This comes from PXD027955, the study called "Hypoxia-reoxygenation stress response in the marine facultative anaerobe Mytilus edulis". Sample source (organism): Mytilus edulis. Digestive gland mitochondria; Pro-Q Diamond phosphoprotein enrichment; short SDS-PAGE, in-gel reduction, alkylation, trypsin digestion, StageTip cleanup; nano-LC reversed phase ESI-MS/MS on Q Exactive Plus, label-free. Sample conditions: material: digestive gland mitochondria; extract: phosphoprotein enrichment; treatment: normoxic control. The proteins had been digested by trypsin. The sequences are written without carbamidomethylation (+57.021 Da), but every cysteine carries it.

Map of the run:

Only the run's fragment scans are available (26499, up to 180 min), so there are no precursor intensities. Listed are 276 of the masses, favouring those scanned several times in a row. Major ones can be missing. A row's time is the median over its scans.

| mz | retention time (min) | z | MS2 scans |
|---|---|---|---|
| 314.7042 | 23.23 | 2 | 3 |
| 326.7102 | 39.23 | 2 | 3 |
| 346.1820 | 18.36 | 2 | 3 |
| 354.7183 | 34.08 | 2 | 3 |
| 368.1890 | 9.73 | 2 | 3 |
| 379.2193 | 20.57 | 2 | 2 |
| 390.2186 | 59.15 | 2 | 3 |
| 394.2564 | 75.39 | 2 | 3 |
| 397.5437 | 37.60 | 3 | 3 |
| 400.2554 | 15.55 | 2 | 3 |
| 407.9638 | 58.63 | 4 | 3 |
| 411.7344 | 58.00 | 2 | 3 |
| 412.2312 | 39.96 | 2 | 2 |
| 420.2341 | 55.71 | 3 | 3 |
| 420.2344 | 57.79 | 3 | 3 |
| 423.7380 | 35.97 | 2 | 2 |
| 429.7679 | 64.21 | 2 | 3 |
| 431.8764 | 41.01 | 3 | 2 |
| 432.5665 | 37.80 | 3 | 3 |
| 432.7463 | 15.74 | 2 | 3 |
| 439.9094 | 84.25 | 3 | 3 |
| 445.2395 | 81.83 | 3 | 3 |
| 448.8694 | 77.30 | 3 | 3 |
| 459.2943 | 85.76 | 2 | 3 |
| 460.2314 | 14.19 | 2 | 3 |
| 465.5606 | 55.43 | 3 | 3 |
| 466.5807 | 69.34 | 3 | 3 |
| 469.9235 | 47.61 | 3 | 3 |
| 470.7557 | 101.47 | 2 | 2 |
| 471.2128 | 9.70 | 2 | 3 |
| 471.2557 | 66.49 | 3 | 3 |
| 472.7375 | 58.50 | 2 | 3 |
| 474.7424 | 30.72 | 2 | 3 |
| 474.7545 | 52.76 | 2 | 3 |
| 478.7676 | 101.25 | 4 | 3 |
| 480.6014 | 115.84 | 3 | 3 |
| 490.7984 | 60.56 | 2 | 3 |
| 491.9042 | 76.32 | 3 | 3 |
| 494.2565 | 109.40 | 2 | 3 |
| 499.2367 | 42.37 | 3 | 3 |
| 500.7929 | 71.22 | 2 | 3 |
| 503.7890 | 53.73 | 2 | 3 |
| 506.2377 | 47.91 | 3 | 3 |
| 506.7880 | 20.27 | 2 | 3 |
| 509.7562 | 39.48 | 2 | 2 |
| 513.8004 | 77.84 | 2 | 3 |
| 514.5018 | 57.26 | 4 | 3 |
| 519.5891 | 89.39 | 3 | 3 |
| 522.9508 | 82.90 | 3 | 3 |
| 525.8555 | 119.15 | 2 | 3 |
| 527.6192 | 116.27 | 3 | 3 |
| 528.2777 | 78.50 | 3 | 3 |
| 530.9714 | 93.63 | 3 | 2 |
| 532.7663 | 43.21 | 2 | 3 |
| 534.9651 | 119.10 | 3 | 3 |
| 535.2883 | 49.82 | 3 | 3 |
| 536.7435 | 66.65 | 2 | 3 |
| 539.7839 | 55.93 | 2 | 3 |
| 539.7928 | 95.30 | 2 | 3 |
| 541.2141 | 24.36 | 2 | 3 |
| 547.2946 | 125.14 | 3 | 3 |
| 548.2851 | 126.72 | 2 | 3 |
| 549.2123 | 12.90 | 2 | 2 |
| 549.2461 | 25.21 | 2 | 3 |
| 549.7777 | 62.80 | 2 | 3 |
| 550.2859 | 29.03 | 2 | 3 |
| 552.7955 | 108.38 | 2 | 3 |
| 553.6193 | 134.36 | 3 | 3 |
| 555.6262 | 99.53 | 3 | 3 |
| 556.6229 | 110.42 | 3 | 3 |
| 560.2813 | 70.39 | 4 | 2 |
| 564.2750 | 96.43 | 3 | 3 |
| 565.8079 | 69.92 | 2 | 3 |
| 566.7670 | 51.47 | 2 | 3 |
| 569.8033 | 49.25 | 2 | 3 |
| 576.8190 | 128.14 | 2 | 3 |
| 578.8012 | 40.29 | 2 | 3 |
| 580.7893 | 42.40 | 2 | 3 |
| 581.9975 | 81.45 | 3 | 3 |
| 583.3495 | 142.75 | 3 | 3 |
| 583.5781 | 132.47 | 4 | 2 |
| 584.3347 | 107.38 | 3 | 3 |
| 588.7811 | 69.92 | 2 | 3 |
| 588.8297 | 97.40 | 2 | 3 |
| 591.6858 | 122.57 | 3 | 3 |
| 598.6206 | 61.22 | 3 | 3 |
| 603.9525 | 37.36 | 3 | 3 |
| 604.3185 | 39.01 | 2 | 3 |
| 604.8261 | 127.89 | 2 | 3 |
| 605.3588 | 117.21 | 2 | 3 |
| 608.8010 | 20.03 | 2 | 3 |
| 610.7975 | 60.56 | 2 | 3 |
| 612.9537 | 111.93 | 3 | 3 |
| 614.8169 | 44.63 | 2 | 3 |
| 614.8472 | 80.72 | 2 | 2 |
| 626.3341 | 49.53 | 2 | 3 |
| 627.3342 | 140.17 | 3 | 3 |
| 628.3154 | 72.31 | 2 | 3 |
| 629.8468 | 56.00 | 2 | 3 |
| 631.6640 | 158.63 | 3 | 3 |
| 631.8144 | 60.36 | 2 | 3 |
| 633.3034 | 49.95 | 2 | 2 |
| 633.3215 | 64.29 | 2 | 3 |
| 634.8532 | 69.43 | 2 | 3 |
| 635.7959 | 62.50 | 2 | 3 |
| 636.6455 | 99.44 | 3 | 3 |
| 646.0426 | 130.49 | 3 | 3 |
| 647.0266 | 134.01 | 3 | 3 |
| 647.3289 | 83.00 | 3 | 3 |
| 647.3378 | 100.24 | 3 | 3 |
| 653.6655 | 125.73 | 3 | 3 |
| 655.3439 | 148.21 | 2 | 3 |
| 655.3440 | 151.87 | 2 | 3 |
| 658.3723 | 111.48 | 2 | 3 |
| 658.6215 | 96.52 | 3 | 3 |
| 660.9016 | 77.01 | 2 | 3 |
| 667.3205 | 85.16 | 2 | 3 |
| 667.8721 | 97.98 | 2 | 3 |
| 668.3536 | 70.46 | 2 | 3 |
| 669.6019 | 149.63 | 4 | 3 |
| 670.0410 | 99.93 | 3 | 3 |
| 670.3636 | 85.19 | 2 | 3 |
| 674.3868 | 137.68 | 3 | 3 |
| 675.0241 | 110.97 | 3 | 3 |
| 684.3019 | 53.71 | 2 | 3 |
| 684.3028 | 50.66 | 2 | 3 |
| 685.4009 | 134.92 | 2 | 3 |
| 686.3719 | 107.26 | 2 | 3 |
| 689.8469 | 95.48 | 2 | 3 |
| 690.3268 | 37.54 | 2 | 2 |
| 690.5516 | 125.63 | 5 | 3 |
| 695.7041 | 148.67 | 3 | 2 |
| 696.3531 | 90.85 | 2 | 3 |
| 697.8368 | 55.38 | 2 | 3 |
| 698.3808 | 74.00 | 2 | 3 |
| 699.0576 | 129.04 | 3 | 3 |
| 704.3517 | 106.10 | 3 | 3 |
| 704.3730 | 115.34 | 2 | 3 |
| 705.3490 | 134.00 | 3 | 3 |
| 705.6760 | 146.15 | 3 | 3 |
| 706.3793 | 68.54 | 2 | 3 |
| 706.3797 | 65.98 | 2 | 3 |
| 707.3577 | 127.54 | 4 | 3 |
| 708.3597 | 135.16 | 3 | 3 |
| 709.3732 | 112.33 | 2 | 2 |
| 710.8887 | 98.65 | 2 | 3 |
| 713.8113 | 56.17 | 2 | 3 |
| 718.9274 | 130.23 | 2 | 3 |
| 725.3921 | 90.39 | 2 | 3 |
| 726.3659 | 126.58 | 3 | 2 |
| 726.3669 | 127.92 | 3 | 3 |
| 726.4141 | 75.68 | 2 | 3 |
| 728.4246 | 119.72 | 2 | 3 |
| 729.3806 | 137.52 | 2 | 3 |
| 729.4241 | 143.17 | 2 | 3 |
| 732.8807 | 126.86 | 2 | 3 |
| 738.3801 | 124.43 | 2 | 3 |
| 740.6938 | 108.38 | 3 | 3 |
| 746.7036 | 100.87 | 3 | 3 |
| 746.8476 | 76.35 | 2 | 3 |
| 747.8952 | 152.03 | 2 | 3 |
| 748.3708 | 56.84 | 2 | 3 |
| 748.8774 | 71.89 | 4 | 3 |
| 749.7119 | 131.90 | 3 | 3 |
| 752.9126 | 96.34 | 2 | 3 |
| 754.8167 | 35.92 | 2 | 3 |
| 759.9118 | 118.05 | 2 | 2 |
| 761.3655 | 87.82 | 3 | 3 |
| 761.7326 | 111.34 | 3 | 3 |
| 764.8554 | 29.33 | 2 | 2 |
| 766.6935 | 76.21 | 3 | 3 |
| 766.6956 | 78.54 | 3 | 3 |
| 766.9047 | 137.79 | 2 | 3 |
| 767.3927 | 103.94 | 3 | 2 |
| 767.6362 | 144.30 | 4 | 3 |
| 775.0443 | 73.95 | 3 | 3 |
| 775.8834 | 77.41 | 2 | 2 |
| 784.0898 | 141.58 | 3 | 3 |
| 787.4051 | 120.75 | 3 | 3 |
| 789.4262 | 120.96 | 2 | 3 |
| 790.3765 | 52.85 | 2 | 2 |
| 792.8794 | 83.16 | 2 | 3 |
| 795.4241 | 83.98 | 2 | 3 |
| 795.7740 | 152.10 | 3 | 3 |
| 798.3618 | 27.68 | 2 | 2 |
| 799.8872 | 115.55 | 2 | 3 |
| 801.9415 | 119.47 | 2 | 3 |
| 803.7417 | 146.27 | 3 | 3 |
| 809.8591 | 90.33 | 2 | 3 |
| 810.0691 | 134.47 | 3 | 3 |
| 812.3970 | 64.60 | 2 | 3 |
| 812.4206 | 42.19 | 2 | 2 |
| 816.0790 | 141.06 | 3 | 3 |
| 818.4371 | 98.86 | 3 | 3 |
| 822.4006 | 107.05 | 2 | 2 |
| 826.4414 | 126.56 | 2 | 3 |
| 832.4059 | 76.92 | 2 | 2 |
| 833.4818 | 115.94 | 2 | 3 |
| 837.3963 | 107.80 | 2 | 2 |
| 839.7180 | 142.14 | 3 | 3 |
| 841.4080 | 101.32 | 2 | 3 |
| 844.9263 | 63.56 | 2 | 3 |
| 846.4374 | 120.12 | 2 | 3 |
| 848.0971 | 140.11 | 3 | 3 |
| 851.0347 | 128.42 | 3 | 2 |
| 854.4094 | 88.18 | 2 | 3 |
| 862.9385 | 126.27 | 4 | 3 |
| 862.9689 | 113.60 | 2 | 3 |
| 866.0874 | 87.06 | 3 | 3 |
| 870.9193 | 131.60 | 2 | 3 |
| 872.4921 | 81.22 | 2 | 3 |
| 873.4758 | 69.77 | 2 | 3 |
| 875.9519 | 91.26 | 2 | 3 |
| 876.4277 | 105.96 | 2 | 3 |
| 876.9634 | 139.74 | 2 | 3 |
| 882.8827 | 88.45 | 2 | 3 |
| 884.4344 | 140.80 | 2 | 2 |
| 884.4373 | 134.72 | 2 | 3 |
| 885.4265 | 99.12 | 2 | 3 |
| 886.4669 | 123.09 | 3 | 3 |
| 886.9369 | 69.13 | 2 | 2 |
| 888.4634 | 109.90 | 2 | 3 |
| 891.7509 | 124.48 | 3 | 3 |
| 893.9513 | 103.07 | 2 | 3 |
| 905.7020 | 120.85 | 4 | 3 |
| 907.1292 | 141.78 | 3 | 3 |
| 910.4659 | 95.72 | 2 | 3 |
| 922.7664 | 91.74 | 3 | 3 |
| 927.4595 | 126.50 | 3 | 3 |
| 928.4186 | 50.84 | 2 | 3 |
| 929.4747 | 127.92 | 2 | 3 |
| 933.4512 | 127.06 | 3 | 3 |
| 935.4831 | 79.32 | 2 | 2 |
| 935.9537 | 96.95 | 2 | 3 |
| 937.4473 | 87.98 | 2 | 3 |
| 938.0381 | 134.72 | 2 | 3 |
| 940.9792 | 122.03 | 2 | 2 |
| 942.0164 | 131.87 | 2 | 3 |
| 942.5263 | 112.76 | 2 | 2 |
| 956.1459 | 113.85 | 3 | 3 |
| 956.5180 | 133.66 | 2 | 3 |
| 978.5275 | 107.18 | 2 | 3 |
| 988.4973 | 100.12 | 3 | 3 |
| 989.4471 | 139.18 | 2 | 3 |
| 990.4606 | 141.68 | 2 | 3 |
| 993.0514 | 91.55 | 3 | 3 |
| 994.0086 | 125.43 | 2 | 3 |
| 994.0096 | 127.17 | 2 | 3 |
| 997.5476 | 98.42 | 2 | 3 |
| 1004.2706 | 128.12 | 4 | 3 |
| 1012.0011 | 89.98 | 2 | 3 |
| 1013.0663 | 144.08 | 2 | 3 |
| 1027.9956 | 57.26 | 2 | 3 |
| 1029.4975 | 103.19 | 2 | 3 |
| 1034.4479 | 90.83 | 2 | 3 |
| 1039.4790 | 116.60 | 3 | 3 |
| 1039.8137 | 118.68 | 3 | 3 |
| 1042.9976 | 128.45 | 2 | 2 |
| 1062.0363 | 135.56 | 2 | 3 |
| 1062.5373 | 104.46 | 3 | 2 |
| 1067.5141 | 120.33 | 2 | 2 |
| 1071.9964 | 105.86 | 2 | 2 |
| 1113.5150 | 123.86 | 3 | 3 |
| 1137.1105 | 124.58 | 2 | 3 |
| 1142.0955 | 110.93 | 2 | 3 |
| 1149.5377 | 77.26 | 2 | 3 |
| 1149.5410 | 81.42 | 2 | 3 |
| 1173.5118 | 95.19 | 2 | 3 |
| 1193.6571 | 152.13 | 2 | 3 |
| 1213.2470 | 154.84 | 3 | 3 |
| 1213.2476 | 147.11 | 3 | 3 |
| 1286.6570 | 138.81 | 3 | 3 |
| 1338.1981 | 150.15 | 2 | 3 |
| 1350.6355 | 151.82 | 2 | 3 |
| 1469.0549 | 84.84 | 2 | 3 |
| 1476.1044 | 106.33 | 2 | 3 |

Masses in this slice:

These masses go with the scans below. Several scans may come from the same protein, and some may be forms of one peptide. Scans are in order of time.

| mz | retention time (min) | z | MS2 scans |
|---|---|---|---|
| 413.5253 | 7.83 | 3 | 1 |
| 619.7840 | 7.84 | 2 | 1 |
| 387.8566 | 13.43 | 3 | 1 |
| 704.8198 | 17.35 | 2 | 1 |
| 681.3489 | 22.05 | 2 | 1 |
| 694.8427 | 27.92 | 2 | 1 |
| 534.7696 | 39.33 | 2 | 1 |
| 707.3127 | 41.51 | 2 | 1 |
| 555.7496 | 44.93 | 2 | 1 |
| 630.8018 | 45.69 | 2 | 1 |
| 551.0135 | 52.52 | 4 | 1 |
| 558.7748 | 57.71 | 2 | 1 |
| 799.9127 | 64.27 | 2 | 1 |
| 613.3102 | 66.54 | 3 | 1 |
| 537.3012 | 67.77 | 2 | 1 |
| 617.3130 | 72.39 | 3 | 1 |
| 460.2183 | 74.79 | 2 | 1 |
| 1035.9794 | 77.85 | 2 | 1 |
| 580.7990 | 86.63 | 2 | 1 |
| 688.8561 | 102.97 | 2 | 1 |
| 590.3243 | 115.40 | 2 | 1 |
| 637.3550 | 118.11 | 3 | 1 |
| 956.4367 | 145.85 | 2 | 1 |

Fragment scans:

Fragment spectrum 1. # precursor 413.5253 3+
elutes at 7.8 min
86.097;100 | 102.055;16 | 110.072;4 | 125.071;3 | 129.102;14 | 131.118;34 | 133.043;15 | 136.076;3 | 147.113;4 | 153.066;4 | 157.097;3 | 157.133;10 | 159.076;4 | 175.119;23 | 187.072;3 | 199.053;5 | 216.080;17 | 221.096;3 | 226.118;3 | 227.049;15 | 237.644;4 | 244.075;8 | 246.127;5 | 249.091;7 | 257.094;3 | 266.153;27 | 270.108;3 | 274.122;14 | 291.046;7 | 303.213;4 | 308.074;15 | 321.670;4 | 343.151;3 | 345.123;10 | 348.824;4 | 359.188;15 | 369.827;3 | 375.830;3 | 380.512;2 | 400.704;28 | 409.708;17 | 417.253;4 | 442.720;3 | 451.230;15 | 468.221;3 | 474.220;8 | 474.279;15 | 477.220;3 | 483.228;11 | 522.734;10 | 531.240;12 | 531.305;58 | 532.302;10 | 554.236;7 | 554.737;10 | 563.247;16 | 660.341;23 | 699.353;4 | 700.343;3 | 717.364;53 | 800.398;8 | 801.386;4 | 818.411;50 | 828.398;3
Best match: LCM[Oxidation]TGEGGNKR
Posterior probability: 0.99
Fragment annotation:
L/I immonium	86.097
E immonium	102.055
C(cam) immonium	133.043
int(TG)	159.076
y1+	175.119
int(GE)	187.072
int(M[Oxidation]T-CO)	221.096
y4++	237.644
a2+	246.127
int(M[Oxidation]T)	249.091
y5++	266.153
b2+	274.122
y2+	303.213
int(CM[Oxidation])	308.074
y6-H2O++	321.670
y7++	359.188
y10+++	375.830
y8-H2O++	400.704
y8++	409.708
y3+	417.253
y9-CH4SO++	451.230
y9-H2O++	474.220
y4+	474.279
y9++	483.228
y10-CH4SO++	531.240
y5+	531.305
y10-H2O++	554.236
y10-NH3++	554.737
y10++	563.247
y6+	660.341
y7-H2O+	699.353
y7-NH3+	700.343
y7+	717.364
y8-H2O+	800.398
y8-NH3+	801.386
y8+	818.411

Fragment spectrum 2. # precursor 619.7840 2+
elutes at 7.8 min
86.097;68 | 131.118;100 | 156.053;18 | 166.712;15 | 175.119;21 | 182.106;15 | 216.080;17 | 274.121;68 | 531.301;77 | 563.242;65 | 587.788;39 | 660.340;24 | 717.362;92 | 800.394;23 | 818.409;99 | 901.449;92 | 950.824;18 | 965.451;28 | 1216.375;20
Same neutral mass as scan 1, at another charge and at about the same time. Shared peaks include that scan's b2+, y1+, y5+, y6+, y7+, y8+ and y10++.
Best match: LCM[Oxidation]TGEGGNKR
Posterior probability: 0.99
Fragment annotation:
L/I immonium	86.097
y1+	175.119
b2+	274.121
y5+	531.301
y10++	563.242
prec-CH4SO++	587.788
y6+	660.340
y7+	717.362
y8-H2O+	800.394
y8+	818.409
y9-CH4SO+	901.449
y9+	965.451

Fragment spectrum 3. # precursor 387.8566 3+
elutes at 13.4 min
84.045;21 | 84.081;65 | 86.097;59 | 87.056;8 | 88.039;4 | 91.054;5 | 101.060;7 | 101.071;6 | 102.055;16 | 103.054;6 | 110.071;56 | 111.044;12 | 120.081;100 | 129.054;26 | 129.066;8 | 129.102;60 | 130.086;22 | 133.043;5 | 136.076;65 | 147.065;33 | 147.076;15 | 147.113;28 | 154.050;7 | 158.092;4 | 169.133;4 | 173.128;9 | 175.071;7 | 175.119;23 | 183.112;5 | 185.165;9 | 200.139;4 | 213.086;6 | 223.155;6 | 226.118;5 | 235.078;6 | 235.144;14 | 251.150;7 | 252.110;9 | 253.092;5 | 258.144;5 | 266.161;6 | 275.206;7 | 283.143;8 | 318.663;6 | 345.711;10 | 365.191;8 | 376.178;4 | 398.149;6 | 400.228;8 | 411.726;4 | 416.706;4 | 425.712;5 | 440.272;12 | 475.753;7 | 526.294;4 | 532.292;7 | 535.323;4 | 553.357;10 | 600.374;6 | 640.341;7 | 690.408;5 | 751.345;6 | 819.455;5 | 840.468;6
Best match: FYVDHNTHK as its M+1 isotope
Posterior probability: 0.70
Fragment annotation:
K-NH3 immonium	84.081
N immonium	87.056
D immonium	88.039
H immonium	110.071
F immonium	120.081
y1-H2O+	129.102
y1-NH3+	130.086
Y immonium	136.076
y1+	147.113
y2-H2O+	266.161
a2+	283.143
y5++	318.663
y6++	376.178
y7-H2O++	416.706
y7++	425.712
y6+	751.345

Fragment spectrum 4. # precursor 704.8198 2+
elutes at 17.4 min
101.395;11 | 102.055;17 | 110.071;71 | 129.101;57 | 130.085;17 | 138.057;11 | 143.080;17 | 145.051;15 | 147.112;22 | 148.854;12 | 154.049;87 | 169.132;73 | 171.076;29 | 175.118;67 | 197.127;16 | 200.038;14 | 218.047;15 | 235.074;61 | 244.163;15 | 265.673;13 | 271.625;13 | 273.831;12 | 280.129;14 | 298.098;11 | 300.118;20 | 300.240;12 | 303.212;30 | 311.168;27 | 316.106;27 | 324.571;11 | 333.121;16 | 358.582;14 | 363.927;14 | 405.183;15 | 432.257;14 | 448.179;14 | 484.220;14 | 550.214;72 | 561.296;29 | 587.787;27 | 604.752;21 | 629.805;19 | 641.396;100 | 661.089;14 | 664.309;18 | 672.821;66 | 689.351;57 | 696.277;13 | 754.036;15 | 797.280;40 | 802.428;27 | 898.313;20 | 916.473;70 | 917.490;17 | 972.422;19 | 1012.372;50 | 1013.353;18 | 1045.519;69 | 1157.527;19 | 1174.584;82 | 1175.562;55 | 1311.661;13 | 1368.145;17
Best match: SM[Oxidation]EENLQEEKR
Posterior probability: 0.99
Fragment annotation:
E immonium	102.055
b2-CH4SO+	171.076
y1+	175.118
b2+	235.074
b3-CH4SO+	300.118
y2+	303.212
y3+	432.257
y4+	561.296
y9++	587.787
prec-CH4SO++	672.821
y5+	689.351
y6+	802.428
y7+	916.473
y8+	1045.519
y9-NH3+	1157.527
y9+	1174.584

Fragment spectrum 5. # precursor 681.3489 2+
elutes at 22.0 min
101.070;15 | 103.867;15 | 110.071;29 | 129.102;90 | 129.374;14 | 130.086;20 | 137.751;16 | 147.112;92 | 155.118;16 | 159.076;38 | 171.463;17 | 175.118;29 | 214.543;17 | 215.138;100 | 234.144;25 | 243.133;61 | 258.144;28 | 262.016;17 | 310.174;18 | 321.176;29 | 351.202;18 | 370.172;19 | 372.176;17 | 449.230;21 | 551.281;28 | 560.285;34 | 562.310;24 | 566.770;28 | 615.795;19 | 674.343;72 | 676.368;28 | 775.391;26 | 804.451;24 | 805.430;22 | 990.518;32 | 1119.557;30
Best match: LEEADKNLQSSK
Posterior probability: 0.99
Fragment annotation:
Q immonium	101.070
y1-H2O+	129.102
y1-NH3+	130.086
y1+	147.112
a2+	215.138
y2+	234.144
b2+	243.133
y3+	321.176
b3+	372.176
y4+	449.230
y10-H2O++	551.281
y10++	560.285
y5+	562.310
y11-H2O++	615.795
y6+	676.368
y7+	804.451
y9+	990.518
y10+	1119.557

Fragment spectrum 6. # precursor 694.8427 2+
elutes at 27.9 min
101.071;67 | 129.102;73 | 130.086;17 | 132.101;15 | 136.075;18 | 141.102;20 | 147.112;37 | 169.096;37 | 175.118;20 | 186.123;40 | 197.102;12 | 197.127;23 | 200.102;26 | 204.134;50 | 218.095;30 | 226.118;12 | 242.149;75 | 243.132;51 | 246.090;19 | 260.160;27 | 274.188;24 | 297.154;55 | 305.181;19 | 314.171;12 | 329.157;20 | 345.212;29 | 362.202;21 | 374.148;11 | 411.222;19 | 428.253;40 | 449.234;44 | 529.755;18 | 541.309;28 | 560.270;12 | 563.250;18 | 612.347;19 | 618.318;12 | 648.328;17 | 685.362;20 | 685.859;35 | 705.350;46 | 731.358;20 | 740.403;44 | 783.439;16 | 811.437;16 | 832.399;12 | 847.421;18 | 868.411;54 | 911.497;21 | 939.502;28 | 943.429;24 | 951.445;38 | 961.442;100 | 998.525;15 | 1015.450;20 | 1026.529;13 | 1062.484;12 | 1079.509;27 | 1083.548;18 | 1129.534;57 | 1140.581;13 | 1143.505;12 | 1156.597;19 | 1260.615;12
Best match: KDKTEETEPAQI
Posterior probability: 0.90
Fragment annotation:
Q immonium	101.071
y1+	132.101
b2-H2O+	226.118
y2-H2O+	242.149
y2-NH3+	243.132
y2+	260.160
int(PAQ)	297.154
y3-NH3+	314.171
y4-NH3+	411.222
y4+	428.253
b9++	529.755
b6+	731.358
b7+	832.399
b8-H2O+	943.429
b8+	961.442
b10+	1129.534
y11+	1260.615

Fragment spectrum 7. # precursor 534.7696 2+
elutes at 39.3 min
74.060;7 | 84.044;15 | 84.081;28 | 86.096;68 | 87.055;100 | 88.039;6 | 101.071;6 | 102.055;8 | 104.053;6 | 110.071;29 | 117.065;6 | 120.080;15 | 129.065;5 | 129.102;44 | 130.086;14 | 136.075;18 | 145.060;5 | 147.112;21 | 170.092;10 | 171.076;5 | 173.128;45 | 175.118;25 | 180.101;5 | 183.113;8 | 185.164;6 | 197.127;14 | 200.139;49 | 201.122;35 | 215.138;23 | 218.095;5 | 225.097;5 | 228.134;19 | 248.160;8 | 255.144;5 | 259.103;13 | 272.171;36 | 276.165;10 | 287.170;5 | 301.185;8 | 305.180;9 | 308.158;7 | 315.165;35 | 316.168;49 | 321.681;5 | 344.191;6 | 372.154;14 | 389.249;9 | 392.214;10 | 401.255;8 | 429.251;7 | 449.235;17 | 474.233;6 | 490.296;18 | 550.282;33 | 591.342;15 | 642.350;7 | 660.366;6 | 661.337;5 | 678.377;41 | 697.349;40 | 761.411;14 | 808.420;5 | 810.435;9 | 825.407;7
Best match: GSNLFTGSGTK
Posterior probability: 0.99
Fragment annotation:
T immonium	74.060
K-NH3 immonium	84.081
L/I immonium	86.096
N immonium	87.055
a2+	117.065
F immonium	120.080
y1-H2O+	129.102
y1-NH3+	130.086
b2+	145.060
y1+	147.112
y2+	248.160
b3+	259.103
y3-H2O+	287.170
y3+	305.180
int(SNL)	315.165
y4+	392.214
y5+	449.235
y6+	550.282
y7+	697.349
y8+	810.435

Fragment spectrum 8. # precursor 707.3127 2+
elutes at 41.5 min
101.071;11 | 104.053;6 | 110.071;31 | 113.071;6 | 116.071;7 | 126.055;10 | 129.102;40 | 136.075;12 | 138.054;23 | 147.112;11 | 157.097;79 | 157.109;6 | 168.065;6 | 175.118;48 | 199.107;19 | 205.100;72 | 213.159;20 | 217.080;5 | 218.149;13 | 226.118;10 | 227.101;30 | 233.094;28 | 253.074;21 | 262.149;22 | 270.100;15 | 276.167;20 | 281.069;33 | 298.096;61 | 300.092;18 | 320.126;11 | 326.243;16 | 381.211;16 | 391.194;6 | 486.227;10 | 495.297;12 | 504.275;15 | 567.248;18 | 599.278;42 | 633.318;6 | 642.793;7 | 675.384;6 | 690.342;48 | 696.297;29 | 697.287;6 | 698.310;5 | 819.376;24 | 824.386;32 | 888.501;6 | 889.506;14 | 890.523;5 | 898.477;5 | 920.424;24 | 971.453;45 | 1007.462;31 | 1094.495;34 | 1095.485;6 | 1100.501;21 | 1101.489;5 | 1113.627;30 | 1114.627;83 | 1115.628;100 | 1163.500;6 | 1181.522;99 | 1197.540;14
Best match: TMSSSTEGELESR
Posterior probability: 0.99
Fragment annotation:
M immonium	104.053
y1-H2O+	157.109
y1+	175.118
a2+	205.100
b2+	233.094
y2+	262.149
b3+	320.126
y3+	391.194
y4+	504.275
y5+	633.318
y6+	690.342
prec-H2O++	698.310
y7+	819.376
y8+	920.424
y9+	1007.462
y10+	1094.495
y11-H2O+	1163.500
y11+	1181.522

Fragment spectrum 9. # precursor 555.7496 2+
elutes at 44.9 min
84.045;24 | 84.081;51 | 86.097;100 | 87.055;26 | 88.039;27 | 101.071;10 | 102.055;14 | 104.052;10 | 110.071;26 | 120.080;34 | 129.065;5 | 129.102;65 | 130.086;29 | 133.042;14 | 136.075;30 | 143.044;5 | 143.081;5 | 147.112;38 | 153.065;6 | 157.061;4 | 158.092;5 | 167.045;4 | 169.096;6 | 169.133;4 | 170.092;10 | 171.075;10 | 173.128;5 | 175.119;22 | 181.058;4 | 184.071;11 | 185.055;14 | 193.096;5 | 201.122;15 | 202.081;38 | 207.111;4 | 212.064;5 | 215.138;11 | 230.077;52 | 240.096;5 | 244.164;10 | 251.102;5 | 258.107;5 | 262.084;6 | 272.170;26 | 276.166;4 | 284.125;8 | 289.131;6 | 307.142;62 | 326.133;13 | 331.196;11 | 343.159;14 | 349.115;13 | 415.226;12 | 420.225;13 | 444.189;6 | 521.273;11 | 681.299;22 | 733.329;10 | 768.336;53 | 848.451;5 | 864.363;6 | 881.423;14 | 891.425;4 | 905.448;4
Best match: NDLSCTICK
Posterior probability: 0.99
Fragment annotation:
K-NH3 immonium	84.081
L/I immonium	86.097
a1+	87.055
D immonium	88.039
y1-H2O+	129.102
y1-NH3+	130.086
C(cam) immonium	133.042
y1+	147.112
int(LS-CO)	173.128
int(LS)	201.122
a2+	202.081
b2-H2O+	212.064
int(TI)	215.138
b2+	230.077
int(CT)	262.084
y2-H2O+	289.131
y2+	307.142
b3-NH3+	326.133
b3+	343.159
int(SCT)	349.115
y3+	420.225
y4+	521.273
y5+	681.299
y6+	768.336
y7+	881.423

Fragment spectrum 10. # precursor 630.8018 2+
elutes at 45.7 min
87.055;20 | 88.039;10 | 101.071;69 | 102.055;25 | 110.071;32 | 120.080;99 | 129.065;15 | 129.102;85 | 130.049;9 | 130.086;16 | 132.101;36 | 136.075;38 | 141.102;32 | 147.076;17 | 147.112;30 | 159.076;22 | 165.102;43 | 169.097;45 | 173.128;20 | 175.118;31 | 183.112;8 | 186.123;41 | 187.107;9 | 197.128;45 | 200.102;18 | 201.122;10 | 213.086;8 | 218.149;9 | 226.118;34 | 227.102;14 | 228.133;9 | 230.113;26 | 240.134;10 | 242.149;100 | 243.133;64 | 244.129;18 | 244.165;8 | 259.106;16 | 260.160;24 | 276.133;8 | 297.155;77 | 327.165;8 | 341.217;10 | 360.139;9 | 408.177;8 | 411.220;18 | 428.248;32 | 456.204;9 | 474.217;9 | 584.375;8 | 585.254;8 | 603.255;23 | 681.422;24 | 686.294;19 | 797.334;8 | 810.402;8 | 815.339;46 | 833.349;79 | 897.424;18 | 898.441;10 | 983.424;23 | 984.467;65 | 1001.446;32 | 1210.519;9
Relative to scan 6, this peptide measures about 128.08 Da lighter. Shared peaks include that scan's y1+, y2+ and y4+. Moved by the same mass: that scan's b8+ to 833.349 (b7+ here), b10+ to 1001.446 (b9+ here).
Best match: DKTEETEPAQI
Posterior probability: 0.99
Fragment annotation:
a1+	88.039
Q immonium	101.071
E immonium	102.055
y1+	132.101
b2-H2O+	226.118
b2-NH3+	227.102
y2-H2O+	242.149
y2-NH3+	243.133
b2+	244.129
y2+	260.160
int(PAQ)	297.155
b3-H2O+	327.165
int(TEE)	360.139
b7-H2O++	408.177
y4-NH3+	411.220
y4+	428.248
b4-H2O+	456.204
b4+	474.217
b5-H2O+	585.254
b5+	603.255
b6-H2O+	686.294
b7-H2O+	815.339
b7+	833.349
b9-H2O+	983.424
b9+	1001.446

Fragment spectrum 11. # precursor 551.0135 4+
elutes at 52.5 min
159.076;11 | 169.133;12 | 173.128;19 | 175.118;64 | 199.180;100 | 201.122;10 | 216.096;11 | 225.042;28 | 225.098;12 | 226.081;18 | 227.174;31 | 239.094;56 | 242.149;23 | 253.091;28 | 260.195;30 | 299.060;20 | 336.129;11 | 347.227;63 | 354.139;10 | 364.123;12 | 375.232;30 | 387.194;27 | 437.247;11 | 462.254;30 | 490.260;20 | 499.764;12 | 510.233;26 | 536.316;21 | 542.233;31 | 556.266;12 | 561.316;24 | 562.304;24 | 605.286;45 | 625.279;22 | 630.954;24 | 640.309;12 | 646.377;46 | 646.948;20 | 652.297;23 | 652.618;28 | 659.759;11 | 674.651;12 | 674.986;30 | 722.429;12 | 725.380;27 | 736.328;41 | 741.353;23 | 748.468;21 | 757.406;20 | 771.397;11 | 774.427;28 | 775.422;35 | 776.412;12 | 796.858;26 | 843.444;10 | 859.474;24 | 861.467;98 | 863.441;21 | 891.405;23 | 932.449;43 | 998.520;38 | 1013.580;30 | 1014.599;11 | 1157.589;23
Best match: ILQDHTDSSGM[Oxidation]HSQALDSLK as its M+2 isotope
Posterior probability: 0.95
Also possible: ILQ[Deamidated]DHTDSSGM[Oxidation]HSQALDSLK as its M+1 isotope (confidence 0.05)
Fragment annotation for the leading candidate:
a2+	199.180
b2+	227.174
y2+	260.195
int(DHT-H2O)	336.129
y3+	347.227
int(DHT)	354.139
y4+	462.254
y9++	499.764
b15+++	542.233
y6+	646.377
y7-NH3+	757.406
y7+	774.427
y15++	796.858
y8-H2O+	843.444
y8+	861.467
y9+	998.520

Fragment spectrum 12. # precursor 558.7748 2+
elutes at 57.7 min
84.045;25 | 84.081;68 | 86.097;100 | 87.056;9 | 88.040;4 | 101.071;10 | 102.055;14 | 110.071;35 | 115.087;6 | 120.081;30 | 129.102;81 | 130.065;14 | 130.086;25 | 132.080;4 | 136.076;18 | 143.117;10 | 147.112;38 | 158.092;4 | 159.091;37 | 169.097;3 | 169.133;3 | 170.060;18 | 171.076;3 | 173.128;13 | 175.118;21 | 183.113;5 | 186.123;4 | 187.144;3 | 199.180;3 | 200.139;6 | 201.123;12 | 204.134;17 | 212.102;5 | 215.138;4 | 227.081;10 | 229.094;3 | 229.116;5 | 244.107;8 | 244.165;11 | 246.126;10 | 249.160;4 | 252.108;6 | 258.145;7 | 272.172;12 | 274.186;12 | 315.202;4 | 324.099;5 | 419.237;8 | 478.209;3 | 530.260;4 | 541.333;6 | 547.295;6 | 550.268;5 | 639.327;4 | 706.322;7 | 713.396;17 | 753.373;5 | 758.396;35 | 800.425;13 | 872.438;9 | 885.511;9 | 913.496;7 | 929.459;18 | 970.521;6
Best match: WGNPNQFPR as its M+1 isotope
Posterior probability: 0.99
Fragment annotation:
Q-NH3 immonium	84.045
N immonium	87.056
Q immonium	101.071
F immonium	120.081
y1-NH3+	158.092
W immonium	159.091
y1+	175.118
b2+	244.107
y2+	272.172
y3+	419.237
y4+	547.295
y6+	758.396
y7+	872.438
y8+	929.459

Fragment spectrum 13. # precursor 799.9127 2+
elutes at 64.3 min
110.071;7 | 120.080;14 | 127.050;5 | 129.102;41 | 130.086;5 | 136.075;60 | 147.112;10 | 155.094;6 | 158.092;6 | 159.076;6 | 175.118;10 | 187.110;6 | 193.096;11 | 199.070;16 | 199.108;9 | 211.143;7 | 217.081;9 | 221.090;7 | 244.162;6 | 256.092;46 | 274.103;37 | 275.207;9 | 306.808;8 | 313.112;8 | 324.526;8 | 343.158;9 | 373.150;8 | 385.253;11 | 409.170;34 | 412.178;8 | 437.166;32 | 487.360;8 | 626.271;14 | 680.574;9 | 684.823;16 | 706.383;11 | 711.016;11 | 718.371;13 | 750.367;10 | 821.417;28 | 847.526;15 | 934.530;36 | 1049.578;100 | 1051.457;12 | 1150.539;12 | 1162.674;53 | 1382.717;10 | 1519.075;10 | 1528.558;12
Best match: DTGYIDSASTTVIKK
Posterior probability: 0.90
Fragment annotation:
y1-H2O+	129.102
y1-NH3+	130.086
Y immonium	136.075
y1+	147.112
int(TG)	159.076
int(GY-CO)	193.096
b2-H2O+	199.070
b2+	217.081
int(GY)	221.090
b3-H2O+	256.092
b3+	274.103
y2+	275.207
a4+	409.170
b4+	437.166
y4+	487.360
y8+	847.526
y10+	1049.578
y11+	1162.674

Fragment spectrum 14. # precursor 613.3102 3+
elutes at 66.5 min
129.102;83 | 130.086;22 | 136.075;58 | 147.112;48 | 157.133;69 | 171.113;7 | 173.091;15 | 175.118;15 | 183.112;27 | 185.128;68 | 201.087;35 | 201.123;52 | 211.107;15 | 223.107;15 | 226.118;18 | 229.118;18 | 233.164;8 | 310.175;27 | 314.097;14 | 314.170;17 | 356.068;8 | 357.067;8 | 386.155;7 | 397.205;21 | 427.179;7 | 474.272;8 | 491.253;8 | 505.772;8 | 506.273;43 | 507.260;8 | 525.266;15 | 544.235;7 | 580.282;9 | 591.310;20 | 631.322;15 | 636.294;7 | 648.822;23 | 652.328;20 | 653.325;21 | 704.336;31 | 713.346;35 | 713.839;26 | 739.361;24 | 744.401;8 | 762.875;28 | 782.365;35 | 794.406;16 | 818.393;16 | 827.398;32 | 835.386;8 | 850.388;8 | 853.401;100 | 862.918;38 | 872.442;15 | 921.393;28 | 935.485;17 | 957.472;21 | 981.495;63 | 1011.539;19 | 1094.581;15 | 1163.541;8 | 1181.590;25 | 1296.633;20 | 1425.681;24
Best match: LAEVEDSLKAEQQSYK
Posterior probability: 0.99
Fragment annotation:
y1-H2O+	129.102
y1-NH3+	130.086
Y immonium	136.075
y1+	147.112
a2+	157.133
int(AE-CO)	173.091
int(SL-H2O)	183.112
b2+	185.128
int(AE)	201.087
int(SL)	201.123
int(EV-H2O)	211.107
int(EV)	229.118
y2+	310.175
b3+	314.170
y3+	397.205
y8++	491.253
y4-H2O+	507.260
y4+	525.266
y10++	591.310
y5-NH3+	636.294
y11++	648.822
y5+	653.325
y12-H2O++	704.336
y12++	713.346
y13++	762.875
y6+	782.365
y14-H2O++	818.393
y14++	827.398
y7-H2O+	835.386
y7+	853.401
y15++	862.918
y8+	981.495
y9+	1094.581
y11+	1296.633
y12+	1425.681

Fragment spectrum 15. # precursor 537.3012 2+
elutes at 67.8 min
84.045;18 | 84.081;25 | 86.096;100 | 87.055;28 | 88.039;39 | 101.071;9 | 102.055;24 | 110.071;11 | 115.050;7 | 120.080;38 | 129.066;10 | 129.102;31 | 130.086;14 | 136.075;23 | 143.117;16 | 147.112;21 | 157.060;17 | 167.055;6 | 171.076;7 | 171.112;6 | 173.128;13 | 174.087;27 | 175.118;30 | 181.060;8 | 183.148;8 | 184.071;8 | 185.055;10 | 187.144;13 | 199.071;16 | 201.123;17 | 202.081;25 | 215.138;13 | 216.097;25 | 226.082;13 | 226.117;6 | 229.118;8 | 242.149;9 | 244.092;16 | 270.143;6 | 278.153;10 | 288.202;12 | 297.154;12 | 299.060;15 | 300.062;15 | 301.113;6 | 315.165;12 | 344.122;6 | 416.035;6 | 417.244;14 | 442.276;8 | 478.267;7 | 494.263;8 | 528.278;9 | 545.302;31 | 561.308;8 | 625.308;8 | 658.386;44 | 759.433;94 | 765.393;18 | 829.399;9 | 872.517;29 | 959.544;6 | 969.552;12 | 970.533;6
Best match: NSLTLQLER
Posterior probability: 0.99
Fragment annotation:
E-H2O immonium	84.045
L/I immonium	86.096
a1+	87.055
Q immonium	101.071
E immonium	102.055
int(SL-CO)	173.128
a2+	174.087
y1+	175.118
b2-H2O+	184.071
b2-NH3+	185.055
int(LT-CO)	187.144
int(SL)	201.123
b2+	202.081
int(LT)	215.138
int(LQ)	242.149
b3-H2O+	297.154
b3+	315.165
y3+	417.244
y4-NH3+	528.278
y4+	545.302
y5+	658.386
y6+	759.433
y7+	872.517
y8+	959.544

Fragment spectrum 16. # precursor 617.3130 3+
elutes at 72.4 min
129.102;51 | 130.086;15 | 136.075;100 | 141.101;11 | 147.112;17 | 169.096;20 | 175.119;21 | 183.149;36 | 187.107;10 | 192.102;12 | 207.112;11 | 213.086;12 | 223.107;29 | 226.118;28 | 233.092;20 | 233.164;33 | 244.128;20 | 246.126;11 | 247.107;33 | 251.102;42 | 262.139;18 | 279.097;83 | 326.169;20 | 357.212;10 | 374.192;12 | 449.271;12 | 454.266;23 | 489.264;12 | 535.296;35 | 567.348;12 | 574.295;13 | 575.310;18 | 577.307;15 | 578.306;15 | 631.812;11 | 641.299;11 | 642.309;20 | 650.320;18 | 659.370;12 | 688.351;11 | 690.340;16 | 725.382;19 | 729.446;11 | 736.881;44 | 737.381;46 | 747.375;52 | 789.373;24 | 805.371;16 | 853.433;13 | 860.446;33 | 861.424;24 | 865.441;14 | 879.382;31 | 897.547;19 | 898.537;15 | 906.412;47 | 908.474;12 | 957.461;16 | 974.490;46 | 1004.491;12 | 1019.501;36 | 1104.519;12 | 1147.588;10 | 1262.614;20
Best match: YDVPIDKITDDANKDK
Posterior probability: 0.99
Fragment annotation:
y1-H2O+	129.102
y1-NH3+	130.086
Y immonium	136.075
y1+	147.112
y3-NH3++	187.107
y2-H2O+	244.128
a2+	251.102
y2+	262.139
b2+	279.097
int(PID)	326.169
int(IDK)	357.212
int(PIDK)	454.266
int(PIDKI)	567.348
y10++	574.295
y5+	575.310
y11++	631.812
y12++	688.351
y6+	690.340
y13++	736.881
y13++ M+1	737.381
y7+	805.371
y8+	906.412
y9+	1019.501
y10+	1147.588
y11+	1262.614

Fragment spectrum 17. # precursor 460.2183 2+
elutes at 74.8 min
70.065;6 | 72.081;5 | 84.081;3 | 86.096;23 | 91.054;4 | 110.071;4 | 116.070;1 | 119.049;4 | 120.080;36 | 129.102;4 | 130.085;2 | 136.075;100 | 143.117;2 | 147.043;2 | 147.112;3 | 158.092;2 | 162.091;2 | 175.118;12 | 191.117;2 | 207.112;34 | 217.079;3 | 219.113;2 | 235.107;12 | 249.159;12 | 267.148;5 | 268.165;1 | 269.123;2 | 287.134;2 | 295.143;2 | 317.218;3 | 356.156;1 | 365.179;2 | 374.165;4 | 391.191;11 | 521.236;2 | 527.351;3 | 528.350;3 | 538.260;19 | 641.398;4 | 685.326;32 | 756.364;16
Best match: YAFFSER
Posterior probability: 0.99
Fragment annotation:
F immonium	120.080
Y immonium	136.075
y1-NH3+	158.092
y1+	175.118
int(AF-CO)	191.117
a2+	207.112
int(SE)	217.079
int(AF)	219.113
b2+	235.107
int(FF-CO)	267.148
y2-NH3+	287.134
int(FF)	295.143
y3-NH3+	374.165
y3+	391.191
y4-NH3+	521.236
y4+	538.260
y5+	685.326
y6+	756.364

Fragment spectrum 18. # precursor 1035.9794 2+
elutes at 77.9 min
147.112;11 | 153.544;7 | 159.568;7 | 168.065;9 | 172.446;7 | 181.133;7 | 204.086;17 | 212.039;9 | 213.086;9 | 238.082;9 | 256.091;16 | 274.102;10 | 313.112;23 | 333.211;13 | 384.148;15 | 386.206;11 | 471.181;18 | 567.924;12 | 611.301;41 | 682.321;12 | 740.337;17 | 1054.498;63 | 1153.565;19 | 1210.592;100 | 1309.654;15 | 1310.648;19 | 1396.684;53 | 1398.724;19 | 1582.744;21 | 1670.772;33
Best match: EGSGASGESVGVSNLEYDSVK
Posterior probability: 0.99
Fragment annotation:
y1+	147.112
b3-H2O+	256.091
b3+	274.102
b4-H2O+	313.112
y3+	333.211
b5-H2O+	384.148
b6-H2O+	471.181
y5+	611.301
y6+	740.337
y9+	1054.498
y10+	1153.565
y11+	1210.592
y12+	1309.654
y12+ M+1	1310.648
y13+	1396.684
y15+	1582.744

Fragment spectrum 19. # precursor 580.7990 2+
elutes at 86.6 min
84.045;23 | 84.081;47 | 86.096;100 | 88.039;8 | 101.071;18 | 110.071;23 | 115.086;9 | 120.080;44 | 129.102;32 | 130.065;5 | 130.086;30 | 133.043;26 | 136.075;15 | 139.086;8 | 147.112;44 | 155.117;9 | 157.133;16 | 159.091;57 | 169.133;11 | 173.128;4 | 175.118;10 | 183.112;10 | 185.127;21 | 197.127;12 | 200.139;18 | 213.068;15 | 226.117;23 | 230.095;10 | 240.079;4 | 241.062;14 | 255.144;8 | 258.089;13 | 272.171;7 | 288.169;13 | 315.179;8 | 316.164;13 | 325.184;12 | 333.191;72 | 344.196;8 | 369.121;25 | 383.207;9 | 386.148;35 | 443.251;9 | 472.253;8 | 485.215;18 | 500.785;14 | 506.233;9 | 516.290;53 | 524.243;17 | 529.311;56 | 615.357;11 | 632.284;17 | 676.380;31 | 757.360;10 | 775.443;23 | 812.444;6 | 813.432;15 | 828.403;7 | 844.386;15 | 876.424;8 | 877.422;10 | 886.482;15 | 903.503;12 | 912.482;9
Best match: CPQVFPVWK
Posterior probability: 0.99
Fragment annotation:
Q-NH3 immonium	84.045
K-NH3 immonium	84.081
Q immonium	101.071
F immonium	120.080
y1-H2O+	129.102
y1-NH3+	130.086
a1+	133.043
y1+	147.112
W immonium	159.091
int(PV-CO)	169.133
int(PV)	197.127
int(PQ)	226.117
a2+	230.095
b2-H2O+	240.079
b2+	258.089
y2-H2O+	315.179
y2-NH3+	316.164
int(PQV)	325.184
y2+	333.191
int(VFP)	344.196
b3-NH3+	369.121
int(PVW)	383.207
b3+	386.148
int(PQVF)	472.253
b4+	485.215
y8++	500.785
y4+	529.311
b5+	632.284
y5+	676.380
y6+	775.443
b7+	828.403
y7-NH3+	886.482
y7+	903.503

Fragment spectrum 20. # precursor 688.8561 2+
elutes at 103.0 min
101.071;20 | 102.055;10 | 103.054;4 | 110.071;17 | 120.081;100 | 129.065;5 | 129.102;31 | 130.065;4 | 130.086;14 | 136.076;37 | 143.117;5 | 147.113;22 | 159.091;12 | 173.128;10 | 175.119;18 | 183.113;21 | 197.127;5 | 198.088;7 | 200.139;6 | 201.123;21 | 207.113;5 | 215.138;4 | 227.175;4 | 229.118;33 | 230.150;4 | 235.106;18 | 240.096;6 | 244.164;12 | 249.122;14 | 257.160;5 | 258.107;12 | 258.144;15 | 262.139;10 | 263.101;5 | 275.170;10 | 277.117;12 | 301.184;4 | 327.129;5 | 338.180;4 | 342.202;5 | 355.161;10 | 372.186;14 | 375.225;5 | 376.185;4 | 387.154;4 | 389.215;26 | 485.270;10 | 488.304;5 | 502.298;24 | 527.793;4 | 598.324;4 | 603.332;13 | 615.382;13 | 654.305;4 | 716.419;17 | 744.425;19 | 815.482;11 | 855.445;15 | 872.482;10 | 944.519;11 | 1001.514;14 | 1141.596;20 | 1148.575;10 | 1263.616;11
Best match: LDFEQEILNQK
Posterior probability: 0.99
Fragment annotation:
Q immonium	101.071
E immonium	102.055
F immonium	120.081
y1-H2O+	129.102
y1-NH3+	130.086
y1+	147.113
a2+	201.123
int(IL)	227.175
b2+	229.118
int(DF-CO)	235.106
int(EQ-H2O)	240.096
int(FE-CO)	249.122
y2-H2O+	257.160
int(EQ)	258.107
y2-NH3+	258.144
int(DF)	263.101
y2+	275.170
int(FE)	277.117
y3-NH3+	372.186
b3+	376.185
y3+	389.215
y4-NH3+	485.270
y4+	502.298
y5+	615.382
y6+	744.425
y7-NH3+	855.445
y7+	872.482
y8+	1001.514
y10+	1263.616

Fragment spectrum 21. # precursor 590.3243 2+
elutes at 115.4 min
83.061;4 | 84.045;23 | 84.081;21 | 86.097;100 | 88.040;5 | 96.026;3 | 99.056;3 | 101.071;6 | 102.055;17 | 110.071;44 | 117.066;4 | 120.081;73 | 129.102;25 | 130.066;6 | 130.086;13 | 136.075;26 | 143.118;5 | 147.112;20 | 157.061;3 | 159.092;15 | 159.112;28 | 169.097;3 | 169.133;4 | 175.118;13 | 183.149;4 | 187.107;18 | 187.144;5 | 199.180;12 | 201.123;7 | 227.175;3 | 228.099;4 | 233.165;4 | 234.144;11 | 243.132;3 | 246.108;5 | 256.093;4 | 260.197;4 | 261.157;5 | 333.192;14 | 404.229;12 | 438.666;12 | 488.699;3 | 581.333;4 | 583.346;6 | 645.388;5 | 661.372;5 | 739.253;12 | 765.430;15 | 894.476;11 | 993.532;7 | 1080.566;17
Best match: VSVETFLAWK
Posterior probability: 0.99
Fragment annotation:
E-H2O immonium	84.045
K-NH3 immonium	84.081
L/I immonium	86.097
E immonium	102.055
F immonium	120.081
y1-H2O+	129.102
y1-NH3+	130.086
y1+	147.112
W immonium	159.092
a2+	159.112
b2-H2O+	169.097
b2+	187.107
int(FL-CO)	233.165
int(FL)	261.157
y2+	333.192
y3+	404.229
y6+	765.430
y7+	894.476
y8+	993.532
y9+	1080.566

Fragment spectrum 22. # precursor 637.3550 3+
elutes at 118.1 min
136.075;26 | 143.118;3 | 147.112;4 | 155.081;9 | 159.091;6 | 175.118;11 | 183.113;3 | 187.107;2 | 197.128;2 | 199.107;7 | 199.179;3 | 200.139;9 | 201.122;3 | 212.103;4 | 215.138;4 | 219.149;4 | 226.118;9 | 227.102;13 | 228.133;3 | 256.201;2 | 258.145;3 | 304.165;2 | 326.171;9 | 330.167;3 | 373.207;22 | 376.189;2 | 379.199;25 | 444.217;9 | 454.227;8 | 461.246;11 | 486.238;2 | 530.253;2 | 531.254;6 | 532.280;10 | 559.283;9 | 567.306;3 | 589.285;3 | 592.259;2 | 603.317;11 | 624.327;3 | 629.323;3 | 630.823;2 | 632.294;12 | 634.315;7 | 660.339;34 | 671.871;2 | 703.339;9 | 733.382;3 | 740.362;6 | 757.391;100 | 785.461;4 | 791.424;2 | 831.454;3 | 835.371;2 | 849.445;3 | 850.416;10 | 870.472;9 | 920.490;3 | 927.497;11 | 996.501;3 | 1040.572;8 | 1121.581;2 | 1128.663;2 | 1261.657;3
Best match: VGFPEVQIGILPGAAGTQR
Posterior probability: 0.99
Fragment annotation:
int(PG)	155.081
y1+	175.118
int(PE-CO)	199.107
int(VQ-CO)	200.139
int(PGA)	226.118
int(PE)	227.102
int(VQ)	228.133
b3+	304.165
int(PEV)	326.171
y8++	379.199
y4-NH3+	444.217
int(PEVQ)	454.227
y4+	461.246
b5+	530.253
y5+	532.280
y6+	603.317
b6+	629.323
y7+	660.339
b7-NH3+	740.362
b7+	757.391
b8+	870.472
b9+	927.497
b10+	1040.572

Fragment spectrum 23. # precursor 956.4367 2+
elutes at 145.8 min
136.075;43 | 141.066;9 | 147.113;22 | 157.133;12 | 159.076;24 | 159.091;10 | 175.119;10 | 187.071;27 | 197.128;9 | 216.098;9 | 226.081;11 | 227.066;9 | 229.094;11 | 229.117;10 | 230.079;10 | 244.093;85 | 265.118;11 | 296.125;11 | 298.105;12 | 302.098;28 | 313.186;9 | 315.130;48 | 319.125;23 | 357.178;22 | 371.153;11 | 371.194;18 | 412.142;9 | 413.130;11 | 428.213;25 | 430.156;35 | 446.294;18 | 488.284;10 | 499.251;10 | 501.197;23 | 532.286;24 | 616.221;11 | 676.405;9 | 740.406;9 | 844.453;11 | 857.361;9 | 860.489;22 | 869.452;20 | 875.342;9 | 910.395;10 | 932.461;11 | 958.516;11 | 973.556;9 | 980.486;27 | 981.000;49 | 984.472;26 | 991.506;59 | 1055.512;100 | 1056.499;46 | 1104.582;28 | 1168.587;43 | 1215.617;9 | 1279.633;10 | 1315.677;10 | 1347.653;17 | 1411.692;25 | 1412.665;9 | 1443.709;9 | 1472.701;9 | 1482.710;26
Best match: DADQADQIADEFM[Oxidation]SLVK
Posterior probability: 0.99
Fragment annotation:
y1+	147.113
a2+	159.076
b2+	187.071
b3+	302.098
int(QIA)	313.186
int(ADQ)	315.130
int(DQI)	357.178
b4-H2O+	412.142
b4-NH3+	413.130
int(ADQI)	428.213
b4+	430.156
y4+	446.294
b5+	501.197
b6+	616.221
y6-CH4SO+	676.405
y6+	740.406
b8+	857.361
y7+	869.452
b9-H2O+	910.395
y8+	984.472
y9-CH4SO+	991.506
y9+	1055.512
y10+	1168.587
y11-NH3+	1279.633
y12+	1411.692
y13+	1482.710

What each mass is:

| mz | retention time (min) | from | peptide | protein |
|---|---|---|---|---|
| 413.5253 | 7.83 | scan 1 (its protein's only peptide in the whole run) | LCM[Oxidation]TGEGGNKR | alanine transaminase (A0A8S3T1M6) (rests on one peptide) |
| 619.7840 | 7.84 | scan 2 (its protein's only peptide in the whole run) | LCM[Oxidation]TGEGGNKR | alanine transaminase (A0A8S3T1M6) (rests on one peptide) |
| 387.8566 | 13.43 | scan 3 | FYVDHNTHK as its M+1 isotope (uncertain) | E3 ubiquitin-protein ligase (A0A8S3TH29), if the peptide is right |
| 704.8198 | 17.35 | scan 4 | SM[Oxidation]EENLQEEKR | Golgin subfamily A member 5 (A0A8S3Q686) |
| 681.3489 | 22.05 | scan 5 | LEEADKNLQSSK | Golgin subfamily A member 5 (A0A8S3Q686) |
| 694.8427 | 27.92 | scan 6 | KDKTEETEPAQI | Choline transporter-like protein (A0A8S3TC62) |
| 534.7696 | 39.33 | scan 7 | GSNLFTGSGTK | MRH domain-containing protein (A0A8S3V980) |
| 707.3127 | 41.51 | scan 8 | TMSSSTEGELESR | Golgin subfamily A member 5 (A0A8S3Q686) |
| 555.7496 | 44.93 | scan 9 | NDLSCTICK | Choline transporter-like protein (A0A8S3TC62) |
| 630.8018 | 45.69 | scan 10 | DKTEETEPAQI | Choline transporter-like protein (A0A8S3TC62) |
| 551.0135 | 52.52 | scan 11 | ILQDHTDSSGM[Oxidation]HSQALDSLK as its M+2 isotope | Golgin subfamily A member 5 (A0A8S3Q686) |
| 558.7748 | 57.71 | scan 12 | WGNPNQFPR as its M+1 isotope | E3 ubiquitin-protein ligase (A0A8S3TH29) |
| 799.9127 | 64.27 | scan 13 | DTGYIDSASTTVIKK | E3 ubiquitin-protein ligase (A0A8S3TH29) |
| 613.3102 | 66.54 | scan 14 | LAEVEDSLKAEQQSYK | Golgin subfamily A member 5 (A0A8S3Q686) |
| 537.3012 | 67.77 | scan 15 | NSLTLQLER | Golgin subfamily A member 5 (A0A8S3Q686) |
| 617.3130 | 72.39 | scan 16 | YDVPIDKITDDANKDK | Choline transporter-like protein (A0A8S3TC62) |
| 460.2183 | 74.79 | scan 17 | YAFFSER | Peroxisomal bifunctional enzyme (A0A8S3QAR5) |
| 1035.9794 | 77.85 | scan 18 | EGSGASGESVGVSNLEYDSVK | Golgin subfamily A member 5 (A0A8S3Q686) |
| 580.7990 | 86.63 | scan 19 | CPQVFPVWK | Choline transporter-like protein (A0A8S3TC62) |
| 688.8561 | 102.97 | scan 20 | LDFEQEILNQK | Golgin subfamily A member 5 (A0A8S3Q686) |
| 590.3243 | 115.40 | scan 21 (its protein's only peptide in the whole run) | VSVETFLAWK | RWD domain-containing protein 1 (A0A8S3UTQ5) (rests on one peptide) |
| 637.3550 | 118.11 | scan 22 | VGFPEVQIGILPGAAGTQR | Peroxisomal bifunctional enzyme (A0A8S3QAR5) |
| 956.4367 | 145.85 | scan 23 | DADQADQIADEFM[Oxidation]SLVK | Peroxisomal bifunctional enzyme (A0A8S3QAR5) |

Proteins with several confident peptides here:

- Scans 4, 5, 8, 11, 14, 15, 18 and 20: 8 peptides of Golgin subfamily A member 5 (MEDL_7159, A0A8S3Q686). These scans cover residues 325-336, 349-368, 371-386, 451-471, 515-525, 528-538, 577-589 and 612-620 of its 732 residues.
- Scans 6, 9, 10, 16 and 19: 5 peptides of Choline transporter-like protein (MEDL_39731, A0A8S3TC62). These scans cover residues 141-165, 421-429 and 643-654 of its 654 residues.
- Scans 12 and 13: 2 peptides of E3 ubiquitin-protein ligase (MEDL_45704, A0A8S3TH29). These scans cover residues 57-71 and 796-804 of its 841 residues. Scan 3 may belong here too.
- Scans 17, 22 and 23: 3 peptides of Peroxisomal bifunctional enzyme (MEDL_8554, A0A8S3QAR5). These scans cover residues 118-136, 203-219 and 268-274 of its 717 residues.